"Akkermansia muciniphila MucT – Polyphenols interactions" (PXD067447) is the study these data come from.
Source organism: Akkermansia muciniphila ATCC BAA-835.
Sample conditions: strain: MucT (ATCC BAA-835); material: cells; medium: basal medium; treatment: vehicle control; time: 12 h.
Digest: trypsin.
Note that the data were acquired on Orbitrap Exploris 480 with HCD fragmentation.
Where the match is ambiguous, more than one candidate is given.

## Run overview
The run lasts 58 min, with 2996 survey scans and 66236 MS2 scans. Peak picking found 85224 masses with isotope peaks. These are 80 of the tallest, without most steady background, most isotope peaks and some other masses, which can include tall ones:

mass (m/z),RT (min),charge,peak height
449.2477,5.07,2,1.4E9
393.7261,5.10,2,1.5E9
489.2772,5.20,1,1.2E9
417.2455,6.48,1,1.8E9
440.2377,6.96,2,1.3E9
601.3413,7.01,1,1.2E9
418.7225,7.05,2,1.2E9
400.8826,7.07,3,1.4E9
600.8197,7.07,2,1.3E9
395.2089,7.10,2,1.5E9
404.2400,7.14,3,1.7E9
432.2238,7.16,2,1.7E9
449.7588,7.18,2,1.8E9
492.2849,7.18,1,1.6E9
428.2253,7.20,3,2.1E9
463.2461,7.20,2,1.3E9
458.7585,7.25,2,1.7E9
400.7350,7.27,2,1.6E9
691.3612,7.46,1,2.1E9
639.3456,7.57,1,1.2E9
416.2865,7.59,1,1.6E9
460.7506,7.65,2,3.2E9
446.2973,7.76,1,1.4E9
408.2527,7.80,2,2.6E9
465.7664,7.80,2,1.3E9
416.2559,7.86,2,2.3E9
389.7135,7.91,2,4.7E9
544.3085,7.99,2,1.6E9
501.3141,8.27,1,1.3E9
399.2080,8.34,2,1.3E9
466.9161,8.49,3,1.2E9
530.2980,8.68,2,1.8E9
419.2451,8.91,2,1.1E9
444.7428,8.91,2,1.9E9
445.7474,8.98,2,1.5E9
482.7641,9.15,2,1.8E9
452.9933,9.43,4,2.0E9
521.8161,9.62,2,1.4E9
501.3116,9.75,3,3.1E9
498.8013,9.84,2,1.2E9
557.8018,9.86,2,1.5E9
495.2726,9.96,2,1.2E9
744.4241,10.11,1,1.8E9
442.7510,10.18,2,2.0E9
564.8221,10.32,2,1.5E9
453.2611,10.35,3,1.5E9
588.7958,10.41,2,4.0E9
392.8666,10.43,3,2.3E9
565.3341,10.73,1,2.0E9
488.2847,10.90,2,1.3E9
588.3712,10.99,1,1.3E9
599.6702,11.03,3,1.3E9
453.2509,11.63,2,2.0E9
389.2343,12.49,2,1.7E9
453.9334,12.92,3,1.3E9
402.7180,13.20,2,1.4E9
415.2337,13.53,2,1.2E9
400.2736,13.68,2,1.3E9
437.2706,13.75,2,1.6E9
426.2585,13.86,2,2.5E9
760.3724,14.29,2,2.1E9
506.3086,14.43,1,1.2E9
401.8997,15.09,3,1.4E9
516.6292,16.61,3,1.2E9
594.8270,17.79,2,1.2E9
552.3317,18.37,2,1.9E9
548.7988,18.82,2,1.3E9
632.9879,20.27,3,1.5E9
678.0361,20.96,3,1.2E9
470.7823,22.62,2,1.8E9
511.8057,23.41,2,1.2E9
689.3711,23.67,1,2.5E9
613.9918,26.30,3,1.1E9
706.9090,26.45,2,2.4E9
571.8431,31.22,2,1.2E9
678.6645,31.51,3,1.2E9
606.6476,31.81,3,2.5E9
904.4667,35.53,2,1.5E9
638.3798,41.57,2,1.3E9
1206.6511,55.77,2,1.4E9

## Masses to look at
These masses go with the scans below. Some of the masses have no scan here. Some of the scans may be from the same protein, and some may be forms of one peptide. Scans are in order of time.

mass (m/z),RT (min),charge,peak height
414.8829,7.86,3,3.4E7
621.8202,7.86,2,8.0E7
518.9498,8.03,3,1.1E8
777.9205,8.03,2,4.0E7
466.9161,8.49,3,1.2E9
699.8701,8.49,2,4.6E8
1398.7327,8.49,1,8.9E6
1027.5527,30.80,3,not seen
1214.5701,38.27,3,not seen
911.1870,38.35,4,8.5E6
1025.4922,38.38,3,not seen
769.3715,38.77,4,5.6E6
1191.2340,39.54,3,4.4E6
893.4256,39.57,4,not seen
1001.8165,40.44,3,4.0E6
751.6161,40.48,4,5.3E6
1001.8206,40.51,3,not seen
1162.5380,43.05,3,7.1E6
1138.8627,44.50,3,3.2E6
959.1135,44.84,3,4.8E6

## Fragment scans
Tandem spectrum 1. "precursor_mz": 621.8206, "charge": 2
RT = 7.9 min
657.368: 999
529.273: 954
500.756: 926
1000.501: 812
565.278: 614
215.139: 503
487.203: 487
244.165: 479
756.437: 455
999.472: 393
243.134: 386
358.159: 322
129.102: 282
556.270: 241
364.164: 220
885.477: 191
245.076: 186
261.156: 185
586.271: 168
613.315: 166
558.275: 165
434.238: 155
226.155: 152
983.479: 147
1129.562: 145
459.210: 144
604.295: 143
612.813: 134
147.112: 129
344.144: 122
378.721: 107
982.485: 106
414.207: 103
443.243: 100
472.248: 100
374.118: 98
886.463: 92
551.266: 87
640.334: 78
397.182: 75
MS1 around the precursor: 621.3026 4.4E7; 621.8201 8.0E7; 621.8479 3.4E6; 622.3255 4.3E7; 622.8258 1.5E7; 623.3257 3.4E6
Potential peptides:
1) LEDEVKGGGNPK (prob. 0.99)
Annotation:
147.11 y1
244.17 y2
472.25 y5
529.27 y6
657.37 y7
756.44 y8
378.72 y8++
885.48 y9
443.24 y9++
1000.50 y10
500.76 y10++
565.28 y11++
243.13 b2
358.16 b3
487.20 b4
586.27 b5
999.47 b10
129.10 y1-H2O
226.16 y2-H2O
640.33 y7-NH3
434.24 y9-H2O++
982.49 y10-H2O
983.48 y10-NH3
556.27 y11-H2O++
215.14 a2
459.21 a4
558.28 a5
612.81 p-H2O++
245.08 internal ED
344.14 internal DEV
374.12 internal EDE
613.32 p-H2O++ 13C

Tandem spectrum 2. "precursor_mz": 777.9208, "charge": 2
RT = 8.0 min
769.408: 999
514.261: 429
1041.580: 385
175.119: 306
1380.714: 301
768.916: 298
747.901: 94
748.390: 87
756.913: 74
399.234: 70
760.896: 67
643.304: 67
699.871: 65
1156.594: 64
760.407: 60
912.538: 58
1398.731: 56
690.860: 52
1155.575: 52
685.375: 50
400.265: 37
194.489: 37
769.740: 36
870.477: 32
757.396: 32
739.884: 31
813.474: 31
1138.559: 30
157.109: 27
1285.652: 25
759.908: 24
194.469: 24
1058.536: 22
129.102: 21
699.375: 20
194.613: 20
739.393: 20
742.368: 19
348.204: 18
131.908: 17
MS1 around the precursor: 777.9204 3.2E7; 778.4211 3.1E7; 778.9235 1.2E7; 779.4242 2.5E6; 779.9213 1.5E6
Potential peptides:
1) RLEDEVKGGGNPKR (prob. 0.99)
Annotation:
175.12 y1
400.27 y3
685.38 y7
813.47 y8
912.54 y9
1041.58 y10
1156.59 y11
1285.65 y12
1398.73 y13
699.87 y13++
399.23 b3
514.26 b4
643.30 b5
742.37 b6
870.48 b7
1155.58 b11
1380.71 b13
690.86 b13++
157.11 y1-H2O
1138.56 b11-NH3
768.92 p-H2O++
769.41 p-NH3++

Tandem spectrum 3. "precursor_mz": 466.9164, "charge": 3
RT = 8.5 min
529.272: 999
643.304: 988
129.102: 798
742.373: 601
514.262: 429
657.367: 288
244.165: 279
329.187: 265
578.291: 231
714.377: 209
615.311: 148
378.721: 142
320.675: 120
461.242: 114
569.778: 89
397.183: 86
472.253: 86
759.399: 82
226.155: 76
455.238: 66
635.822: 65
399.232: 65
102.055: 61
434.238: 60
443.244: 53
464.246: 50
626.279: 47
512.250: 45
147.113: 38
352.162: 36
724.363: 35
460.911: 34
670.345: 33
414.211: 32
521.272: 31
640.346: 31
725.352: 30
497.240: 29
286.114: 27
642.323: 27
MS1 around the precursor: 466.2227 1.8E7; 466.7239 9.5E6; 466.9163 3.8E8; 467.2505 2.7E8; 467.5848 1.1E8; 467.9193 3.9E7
Relative to scan 2, the neutral mass is about 156.10 Da lighter. Shared peaks include that scan's b3, b4, b5 and b6. Moved by the same mass: scan 2's y3 to 244.17 (y2 here), y7 to 529.27 (y6 here), y8 to 657.37 (y7 here).
Potential peptides:
1) RLEDEVKGGGNPK (prob. 0.99)
Annotation:
147.11 y1
244.17 y2
472.25 y5
529.27 y6
657.37 y7
329.19 y7++
378.72 y8++
443.24 y9++
399.23 b3
514.26 b4
643.30 b5
742.37 b6
464.25 b8++
521.27 b10++
578.29 b11++
129.10 y1-H2O
226.16 y2-H2O
512.25 y6-NH3
640.35 y7-NH3
320.68 y7-NH3++
434.24 y9-H2O++
497.24 b4-NH3
626.28 b5-NH3
724.36 b6-H2O
725.35 b6-NH3
455.24 b8-H2O++
569.78 b11-NH3++
615.31 a5
714.38 a6
460.91 p-H2O+++
461.24 p-NH3+++
286.11 internal GGGN
102.06 Imm-E

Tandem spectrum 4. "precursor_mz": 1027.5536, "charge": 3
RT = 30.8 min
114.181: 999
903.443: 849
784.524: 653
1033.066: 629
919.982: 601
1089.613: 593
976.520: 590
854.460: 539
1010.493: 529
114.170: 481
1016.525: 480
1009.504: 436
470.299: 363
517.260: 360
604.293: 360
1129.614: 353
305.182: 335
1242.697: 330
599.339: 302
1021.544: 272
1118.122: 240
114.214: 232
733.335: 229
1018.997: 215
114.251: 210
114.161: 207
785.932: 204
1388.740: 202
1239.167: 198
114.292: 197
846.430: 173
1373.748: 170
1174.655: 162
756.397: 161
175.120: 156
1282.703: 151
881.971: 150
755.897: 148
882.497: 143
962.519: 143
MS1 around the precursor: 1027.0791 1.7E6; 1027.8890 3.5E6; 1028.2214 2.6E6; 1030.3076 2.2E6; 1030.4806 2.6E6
Potential peptides:
1) IASAIARKNKWMAEHMLLLGIESPDGTK (prob. 0.90)
Annotation:
305.18 y3
517.26 y5
604.29 y6
733.34 y7
846.43 y8
903.44 y9
1016.53 y10
1129.61 y11
1242.70 y12
1373.75 y13
755.90 y14++
785.93 b14++
854.46 b15++
919.98 b16++
976.52 b17++
1033.07 b18++
1089.61 b19++
1118.12 b20++
1174.66 b21++
1239.17 b22++
1282.70 b23++
1388.74 b25++
1021.54 p-H2O+++
756.40 y14++ 13C

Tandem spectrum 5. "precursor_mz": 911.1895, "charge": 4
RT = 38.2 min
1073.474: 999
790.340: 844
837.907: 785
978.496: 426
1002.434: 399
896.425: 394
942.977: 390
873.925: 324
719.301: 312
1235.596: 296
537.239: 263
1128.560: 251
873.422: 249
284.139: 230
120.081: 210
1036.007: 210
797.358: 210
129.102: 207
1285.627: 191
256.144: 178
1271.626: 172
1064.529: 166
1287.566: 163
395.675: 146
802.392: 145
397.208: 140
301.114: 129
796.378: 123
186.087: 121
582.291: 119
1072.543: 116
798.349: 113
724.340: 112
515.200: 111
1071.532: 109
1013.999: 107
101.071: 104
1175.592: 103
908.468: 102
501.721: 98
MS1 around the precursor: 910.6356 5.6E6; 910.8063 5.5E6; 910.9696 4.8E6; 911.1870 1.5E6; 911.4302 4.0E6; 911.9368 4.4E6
Potential peptides:
1) RDGYGTFVPCLHTVGAPLADGQVDVPWPC[Propionamide]NEEK (prob. 0.35)
Annotation:
790.34 y6
395.68 y6++
1073.47 y8
537.24 y8++
1287.57 y10
797.36 b7
896.43 b8
724.34 b13++
802.39 b15++
837.91 b16++
942.98 b18++
978.50 b19++
1036.01 b20++
1064.53 b21++
1128.56 b22++
1235.60 b24++
129.10 y1-H2O
186.09 internal GQ
256.14 internal PW-CO
284.14 internal PW
301.11 internal DGQ
397.21 internal PLAD
582.29 internal PLADGQ
101.07 Imm-Q
120.08 Imm-F

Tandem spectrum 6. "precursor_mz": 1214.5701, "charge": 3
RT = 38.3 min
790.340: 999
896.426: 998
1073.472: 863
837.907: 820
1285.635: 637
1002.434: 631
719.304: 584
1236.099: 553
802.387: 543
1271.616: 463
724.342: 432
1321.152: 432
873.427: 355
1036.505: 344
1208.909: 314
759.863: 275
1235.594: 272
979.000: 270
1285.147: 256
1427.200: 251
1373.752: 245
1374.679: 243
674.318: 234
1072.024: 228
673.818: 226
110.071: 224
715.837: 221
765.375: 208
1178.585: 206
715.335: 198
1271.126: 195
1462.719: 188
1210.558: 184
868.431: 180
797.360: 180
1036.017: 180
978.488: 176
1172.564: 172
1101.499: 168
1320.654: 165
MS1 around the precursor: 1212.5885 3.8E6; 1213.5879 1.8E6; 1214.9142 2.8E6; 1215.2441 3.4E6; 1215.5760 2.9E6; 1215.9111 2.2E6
Potential peptides: unidentified

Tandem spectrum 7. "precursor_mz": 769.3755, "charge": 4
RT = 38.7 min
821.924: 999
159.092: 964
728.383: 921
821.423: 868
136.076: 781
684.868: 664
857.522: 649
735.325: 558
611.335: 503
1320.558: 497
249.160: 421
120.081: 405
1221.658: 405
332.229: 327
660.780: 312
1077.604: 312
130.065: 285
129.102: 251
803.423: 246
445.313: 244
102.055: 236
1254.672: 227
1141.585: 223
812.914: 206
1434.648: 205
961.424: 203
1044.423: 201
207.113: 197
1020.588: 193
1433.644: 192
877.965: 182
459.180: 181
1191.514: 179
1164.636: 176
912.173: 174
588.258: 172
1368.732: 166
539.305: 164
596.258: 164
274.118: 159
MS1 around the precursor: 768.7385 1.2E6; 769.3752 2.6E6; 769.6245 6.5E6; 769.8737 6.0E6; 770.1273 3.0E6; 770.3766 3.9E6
Potential peptides:
1) YIC[Propionamide]HFPETEEIWSFGSGYGGNALLGKK (prob. 0.70)
Annotation:
332.23 y3
445.31 y4
857.52 y9
1020.59 y10
1077.60 y11
539.31 y11++
1164.64 y12
1221.66 y13
611.34 y13++
1368.73 y14
684.87 y14++
728.38 y15++
821.42 y16++
877.97 y17++
588.26 b4
735.33 b5
961.42 b7
1191.51 b9
596.26 b9++
1320.56 b10
660.78 b10++
1433.64 b11
129.10 y1-H2O
812.91 y16-NH3++
249.16 a2
274.12 internal WS
459.18 internal C[Propionamide]HF
102.06 Imm-E
120.08 Imm-F
136.08 Imm-Y
159.09 Imm-W
821.92 y16++ 13C
1434.65 b11 13C

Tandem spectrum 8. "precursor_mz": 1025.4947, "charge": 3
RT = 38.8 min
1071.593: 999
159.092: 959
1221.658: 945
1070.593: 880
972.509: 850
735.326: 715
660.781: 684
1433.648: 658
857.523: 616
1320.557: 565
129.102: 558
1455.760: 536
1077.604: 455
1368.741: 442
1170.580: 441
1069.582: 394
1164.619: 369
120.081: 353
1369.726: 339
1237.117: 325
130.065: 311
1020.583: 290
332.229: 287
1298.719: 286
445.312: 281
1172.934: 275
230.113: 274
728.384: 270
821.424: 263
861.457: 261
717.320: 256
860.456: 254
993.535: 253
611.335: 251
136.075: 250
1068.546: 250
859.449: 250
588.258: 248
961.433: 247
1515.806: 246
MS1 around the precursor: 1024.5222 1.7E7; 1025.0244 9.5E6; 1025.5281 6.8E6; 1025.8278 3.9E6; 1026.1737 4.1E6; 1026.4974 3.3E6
Potential peptides:
1) YIC[Propionamide]HFPETEEIWSFGSGYGGNALLGKK (prob. 0.70)
Annotation:
332.23 y3
445.31 y4
857.52 y9
1020.58 y10
1077.60 y11
1221.66 y13
611.34 y13++
1368.74 y14
1455.76 y15
728.38 y15++
821.42 y16++
1170.58 y22++
588.26 b4
735.33 b5
961.43 b7
1320.56 b10
660.78 b10++
1433.65 b11
717.32 b11++
129.10 y1-H2O
120.08 Imm-F
136.08 Imm-Y
159.09 Imm-W

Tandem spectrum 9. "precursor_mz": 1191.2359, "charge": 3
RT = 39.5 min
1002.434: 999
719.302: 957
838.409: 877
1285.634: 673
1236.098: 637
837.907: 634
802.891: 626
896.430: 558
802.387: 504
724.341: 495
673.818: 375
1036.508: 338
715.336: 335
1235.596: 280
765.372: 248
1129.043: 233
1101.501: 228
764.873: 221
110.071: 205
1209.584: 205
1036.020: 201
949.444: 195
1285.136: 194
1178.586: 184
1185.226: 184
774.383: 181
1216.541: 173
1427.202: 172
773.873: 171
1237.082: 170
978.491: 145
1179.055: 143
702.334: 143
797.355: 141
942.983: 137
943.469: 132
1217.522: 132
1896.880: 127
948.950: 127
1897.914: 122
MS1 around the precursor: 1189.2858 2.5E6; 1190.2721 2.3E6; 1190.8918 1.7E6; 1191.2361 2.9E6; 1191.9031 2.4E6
Potential peptides:
1) RDGYGTFVPCLHTVGAPLADGQVDVPWPCNEEK at M+1 (prob. 0.90)
Annotation:
719.30 y6
1002.43 y8
1101.50 y9
1216.54 y10
1896.88 y17
948.95 y17++
797.36 b7
896.43 b8
1209.58 b11
673.82 b12++
724.34 b13++
773.87 b14++
802.39 b15++
837.91 b16++
942.98 b18++
978.49 b19++
1036.02 b20++
1235.60 b24++
1285.14 b25++
715.34 b13-H2O++
764.87 b14-H2O++
765.37 b14-NH3++
1185.23 p-NH3+++
110.07 Imm-H
802.89 b15++ 13C
838.41 b16++ 13C
949.44 y17++ 13C
1236.10 b24++ 13C
1285.63 b25++ 13C

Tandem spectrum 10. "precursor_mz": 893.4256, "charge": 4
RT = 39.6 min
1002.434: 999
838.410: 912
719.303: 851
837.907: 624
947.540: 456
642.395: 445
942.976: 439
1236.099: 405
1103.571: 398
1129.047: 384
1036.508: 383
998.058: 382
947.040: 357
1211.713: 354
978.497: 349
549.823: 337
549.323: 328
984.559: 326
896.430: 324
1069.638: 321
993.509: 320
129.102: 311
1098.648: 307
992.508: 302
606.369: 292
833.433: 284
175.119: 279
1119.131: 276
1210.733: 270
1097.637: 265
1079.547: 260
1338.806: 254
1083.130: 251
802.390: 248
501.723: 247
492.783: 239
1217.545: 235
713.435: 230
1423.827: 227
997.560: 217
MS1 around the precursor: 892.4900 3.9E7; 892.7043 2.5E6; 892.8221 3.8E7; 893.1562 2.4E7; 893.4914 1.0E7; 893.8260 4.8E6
Potential peptides:
1) RDGYGTFVPCLHTVGAPLADGQVDVPWPCNEEK (prob. 0.60)
Annotation:
719.30 y6
1002.43 y8
501.72 y8++
896.43 b8
802.39 b15++
837.91 b16++
942.98 b18++
978.50 b19++
129.10 y1-H2O
838.41 b16++ 13C

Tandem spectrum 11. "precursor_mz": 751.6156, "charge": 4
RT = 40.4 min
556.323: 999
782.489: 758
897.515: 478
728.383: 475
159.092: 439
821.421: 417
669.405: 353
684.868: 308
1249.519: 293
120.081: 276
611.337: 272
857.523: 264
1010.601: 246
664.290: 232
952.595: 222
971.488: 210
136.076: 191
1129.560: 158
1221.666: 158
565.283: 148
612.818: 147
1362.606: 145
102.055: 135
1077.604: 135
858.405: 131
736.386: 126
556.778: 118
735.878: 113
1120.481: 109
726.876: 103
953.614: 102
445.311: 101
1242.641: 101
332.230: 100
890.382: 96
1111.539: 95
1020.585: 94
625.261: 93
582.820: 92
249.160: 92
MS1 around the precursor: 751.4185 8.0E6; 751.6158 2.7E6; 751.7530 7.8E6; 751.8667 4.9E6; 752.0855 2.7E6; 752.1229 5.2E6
Potential peptides:
1) YICHFPETEEIWSFGSGYGGNALLGKK (prob. 0.99)
Annotation:
332.23 y3
445.31 y4
857.52 y9
1020.59 y10
1077.60 y11
582.82 y12++
1221.67 y13
611.34 y13++
684.87 y14++
728.38 y15++
821.42 y16++
664.29 b5
890.38 b7
1120.48 b9
1249.52 b10
625.26 b10++
1362.61 b11
249.16 a2
102.06 Imm-E
120.08 Imm-F
136.08 Imm-Y
159.09 Imm-W
Likely interfering peptide: ATTDRANQIGTLLDILPGQVR/3 at m/z 751.42, with y5 556.32, y6 669.41, y7 782.49, b8 858.41, y8 897.52, b9 971.49, y9 1010.60, b11 1129.56, b12 1242.64

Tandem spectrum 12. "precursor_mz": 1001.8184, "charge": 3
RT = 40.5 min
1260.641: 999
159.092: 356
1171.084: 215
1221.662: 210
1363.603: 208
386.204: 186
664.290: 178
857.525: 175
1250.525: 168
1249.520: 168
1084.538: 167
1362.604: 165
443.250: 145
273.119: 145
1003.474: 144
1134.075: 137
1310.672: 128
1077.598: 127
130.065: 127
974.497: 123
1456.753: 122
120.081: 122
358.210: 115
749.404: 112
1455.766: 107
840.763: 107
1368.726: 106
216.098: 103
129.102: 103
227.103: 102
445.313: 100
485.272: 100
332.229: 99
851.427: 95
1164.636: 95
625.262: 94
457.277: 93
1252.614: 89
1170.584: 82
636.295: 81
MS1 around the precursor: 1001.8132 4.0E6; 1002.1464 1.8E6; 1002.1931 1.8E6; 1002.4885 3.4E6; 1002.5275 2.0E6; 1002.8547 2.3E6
The same neutral mass as scan 11, at another charge and at about the same time. Recurring here: scan 11's b10, b10++, b11, y3, y4, y9, y11 and y13.
Potential peptides:
1) YICHFPETEEIWSFGSGYGGNALLGKK (prob. 0.90)
Annotation:
332.23 y3
445.31 y4
857.53 y9
1077.60 y11
1164.64 y12
1221.66 y13
1368.73 y14
1455.77 y15
1170.58 y22++
664.29 b5
1249.52 b10
625.26 b10++
1362.60 b11
129.10 y1-H2O
636.30 a5
120.08 Imm-F
159.09 Imm-W
1171.08 y22++ 13C
1250.53 b10 13C
1363.60 b11 13C
Likely interfering peptide: SQGLVPGVVYGPGFDNVNIQVDAREFAR/3 at m/z 1002.18, with b2 216.10, b3 273.12, b4 386.20, b5 485.27, y6 749.40

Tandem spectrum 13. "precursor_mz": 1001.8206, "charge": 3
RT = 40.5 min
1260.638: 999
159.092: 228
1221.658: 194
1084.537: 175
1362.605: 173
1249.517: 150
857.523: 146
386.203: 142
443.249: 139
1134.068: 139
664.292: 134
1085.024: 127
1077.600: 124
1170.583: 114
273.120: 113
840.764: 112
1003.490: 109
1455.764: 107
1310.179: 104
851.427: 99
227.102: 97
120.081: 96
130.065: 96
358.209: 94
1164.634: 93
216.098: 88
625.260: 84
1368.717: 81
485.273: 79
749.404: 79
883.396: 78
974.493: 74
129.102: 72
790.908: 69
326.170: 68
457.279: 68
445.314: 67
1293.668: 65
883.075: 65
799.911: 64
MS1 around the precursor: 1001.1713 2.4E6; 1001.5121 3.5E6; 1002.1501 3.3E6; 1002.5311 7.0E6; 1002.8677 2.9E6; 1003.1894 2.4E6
Same precursor as scan 12 and at about the same time. Shared peaks include that scan's y4, y9, y11, y12, y13, y14, y15 and y22++.
Potential peptides:
1) YICHFPETEEIWSFGSGYGGNALLGKK (prob. 0.90)
Annotation:
445.31 y4
857.52 y9
1077.60 y11
1164.63 y12
1221.66 y13
1368.72 y14
1455.76 y15
1170.58 y22++
664.29 b5
1249.52 b10
625.26 b10++
1362.61 b11
129.10 y1-H2O
120.08 Imm-F
159.09 Imm-W
Likely interfering peptide: SQGLVPGVVYGPGFDNVNIQVDAREFAR/3 at m/z 1002.18, with b2 216.10, b3 273.12, b4 386.20, b5 485.27, y6 749.40

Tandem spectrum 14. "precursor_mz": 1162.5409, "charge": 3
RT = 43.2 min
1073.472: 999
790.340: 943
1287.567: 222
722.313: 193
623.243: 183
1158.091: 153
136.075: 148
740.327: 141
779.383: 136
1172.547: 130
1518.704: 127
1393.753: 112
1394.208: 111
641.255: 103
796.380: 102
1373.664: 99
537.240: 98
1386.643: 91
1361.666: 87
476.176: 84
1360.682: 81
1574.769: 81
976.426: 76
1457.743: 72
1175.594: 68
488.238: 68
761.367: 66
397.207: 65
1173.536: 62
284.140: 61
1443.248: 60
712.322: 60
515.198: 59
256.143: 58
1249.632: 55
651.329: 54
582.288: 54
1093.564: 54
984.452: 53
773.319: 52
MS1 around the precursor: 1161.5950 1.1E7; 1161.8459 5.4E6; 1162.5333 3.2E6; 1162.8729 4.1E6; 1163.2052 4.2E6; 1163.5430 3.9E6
Potential peptides:
1) DGYGTFVPCLHTVGAPLADGQVDVPWPC[Propionamide]NEEK (prob. 0.35)
Annotation:
790.34 y6
976.43 y7
1073.47 y8
537.24 y8++
1172.55 y9
1287.57 y10
1386.64 y11
984.45 y17++
1373.66 y25++
641.26 b6
740.33 b7
1518.70 b15
773.32 y6-NH3
476.18 b5-H2O
623.24 b6-H2O
722.31 b7-H2O
256.14 internal PW-CO
284.14 internal PW
397.21 internal PLAD
582.29 internal PLADGQ
651.33 internal PCLHTV
136.08 Imm-Y

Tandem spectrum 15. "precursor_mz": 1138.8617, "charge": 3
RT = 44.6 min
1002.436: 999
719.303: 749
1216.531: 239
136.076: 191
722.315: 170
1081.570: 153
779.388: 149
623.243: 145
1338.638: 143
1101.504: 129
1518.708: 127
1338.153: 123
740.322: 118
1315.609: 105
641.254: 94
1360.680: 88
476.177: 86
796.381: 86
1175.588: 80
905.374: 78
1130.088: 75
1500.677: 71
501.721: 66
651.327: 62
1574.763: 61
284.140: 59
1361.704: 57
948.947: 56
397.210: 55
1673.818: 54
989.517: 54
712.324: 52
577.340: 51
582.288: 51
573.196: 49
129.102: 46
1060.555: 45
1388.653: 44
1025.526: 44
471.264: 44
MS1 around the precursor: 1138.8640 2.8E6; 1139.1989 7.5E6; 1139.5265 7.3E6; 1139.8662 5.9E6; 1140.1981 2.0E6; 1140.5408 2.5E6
Potential peptides:
1) DGYGTFVPCLHTVGAPLADGQVDVPWPCNEEK (prob. 0.90)
Annotation:
719.30 y6
905.37 y7
1002.44 y8
501.72 y8++
1101.50 y9
1216.53 y10
1315.61 y11
1500.68 y13
948.95 y17++
641.25 b6
740.32 b7
1518.71 b15
129.10 y1-H2O
476.18 b5-H2O
623.24 b6-H2O
722.32 b7-H2O
1388.65 b27-NH3++
284.14 internal PW
397.21 internal PLAD
573.20 internal PCNEE
582.29 internal PLADGQ
651.33 internal PCLHTV
136.08 Imm-Y

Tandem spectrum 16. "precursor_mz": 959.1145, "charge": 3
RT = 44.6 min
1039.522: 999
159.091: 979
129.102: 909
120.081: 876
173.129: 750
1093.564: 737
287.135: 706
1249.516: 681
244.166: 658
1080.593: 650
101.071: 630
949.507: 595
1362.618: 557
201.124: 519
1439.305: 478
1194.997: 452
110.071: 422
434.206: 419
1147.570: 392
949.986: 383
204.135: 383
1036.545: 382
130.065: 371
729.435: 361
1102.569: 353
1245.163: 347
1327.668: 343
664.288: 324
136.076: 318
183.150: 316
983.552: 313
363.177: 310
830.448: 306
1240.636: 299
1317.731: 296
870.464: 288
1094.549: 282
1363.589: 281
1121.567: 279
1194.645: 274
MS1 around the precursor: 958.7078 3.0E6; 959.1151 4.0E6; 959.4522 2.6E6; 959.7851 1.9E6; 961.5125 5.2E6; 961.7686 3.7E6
Compared with scan 11, this peptide measures about 128.11 Da lighter. The peaks in common include that scan's b5, b10 and b11. Moved by the same mass: that scan's y11 to 949.51 (y10 here), y13 to 1093.56 (y12 here).
Potential peptides:
1) YICHFPETEEIWSFGSGYGGNALLGK (prob. 0.90)
Annotation:
204.14 y2
729.44 y8
949.51 y10
1036.55 y11
1093.56 y12
1240.64 y13
1327.67 y14
664.29 b5
1249.52 b10
1362.62 b11
129.10 y1-H2O
110.07 Imm-H
120.08 Imm-F
136.08 Imm-Y
159.09 Imm-W

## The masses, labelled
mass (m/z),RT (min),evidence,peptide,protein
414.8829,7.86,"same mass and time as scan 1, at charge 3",LEDEVKGGGNPK,pckG
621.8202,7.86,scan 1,LEDEVKGGGNPK,pckG
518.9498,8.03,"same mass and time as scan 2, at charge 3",RLEDEVKGGGNPKR,pckG
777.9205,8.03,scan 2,RLEDEVKGGGNPKR,pckG
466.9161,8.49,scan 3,RLEDEVKGGGNPK,pckG
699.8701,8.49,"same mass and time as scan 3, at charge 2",RLEDEVKGGGNPK,pckG
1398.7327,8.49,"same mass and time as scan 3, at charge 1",RLEDEVKGGGNPK,pckG
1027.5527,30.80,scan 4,IASAIARKNKWMAEHMLLLGIESPDGTK,pckG
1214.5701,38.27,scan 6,not assigned,-
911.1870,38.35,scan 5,RDGYGTFVPCLHTVGAPLADGQVDVPWPC[Propionamide]NEEK (only a guess),"pckG, if the peptide is right"
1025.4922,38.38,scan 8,YIC[Propionamide]HFPETEEIWSFGSGYGGNALLGKK (uncertain),"pckG, if the peptide is right"
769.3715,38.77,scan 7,YIC[Propionamide]HFPETEEIWSFGSGYGGNALLGKK (uncertain),"pckG, if the peptide is right"
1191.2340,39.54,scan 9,RDGYGTFVPCLHTVGAPLADGQVDVPWPCNEEK at M+1,pckG
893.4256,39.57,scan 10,RDGYGTFVPCLHTVGAPLADGQVDVPWPCNEEK (uncertain),"pckG, if the peptide is right"
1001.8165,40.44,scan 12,YICHFPETEEIWSFGSGYGGNALLGKK,pckG
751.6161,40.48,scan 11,YICHFPETEEIWSFGSGYGGNALLGKK,pckG
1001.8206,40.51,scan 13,YICHFPETEEIWSFGSGYGGNALLGKK,pckG
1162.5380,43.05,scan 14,DGYGTFVPCLHTVGAPLADGQVDVPWPC[Propionamide]NEEK (only a guess),"pckG, if the peptide is right"
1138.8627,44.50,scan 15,DGYGTFVPCLHTVGAPLADGQVDVPWPCNEEK,pckG
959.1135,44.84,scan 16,YICHFPETEEIWSFGSGYGGNALLGK,pckG

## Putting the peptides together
- Scans 1, 2, 3, 4, 9, 11, 12, 13, 15 and 16: 8 peptides of Phosphoenolpyruvate carboxykinase [GTP] (pckG, B2URF0). These scans cover residues 158-230 and 236-263 of its 608 residues. Scans 5, 7, 8, 10 and 14 may belong here too.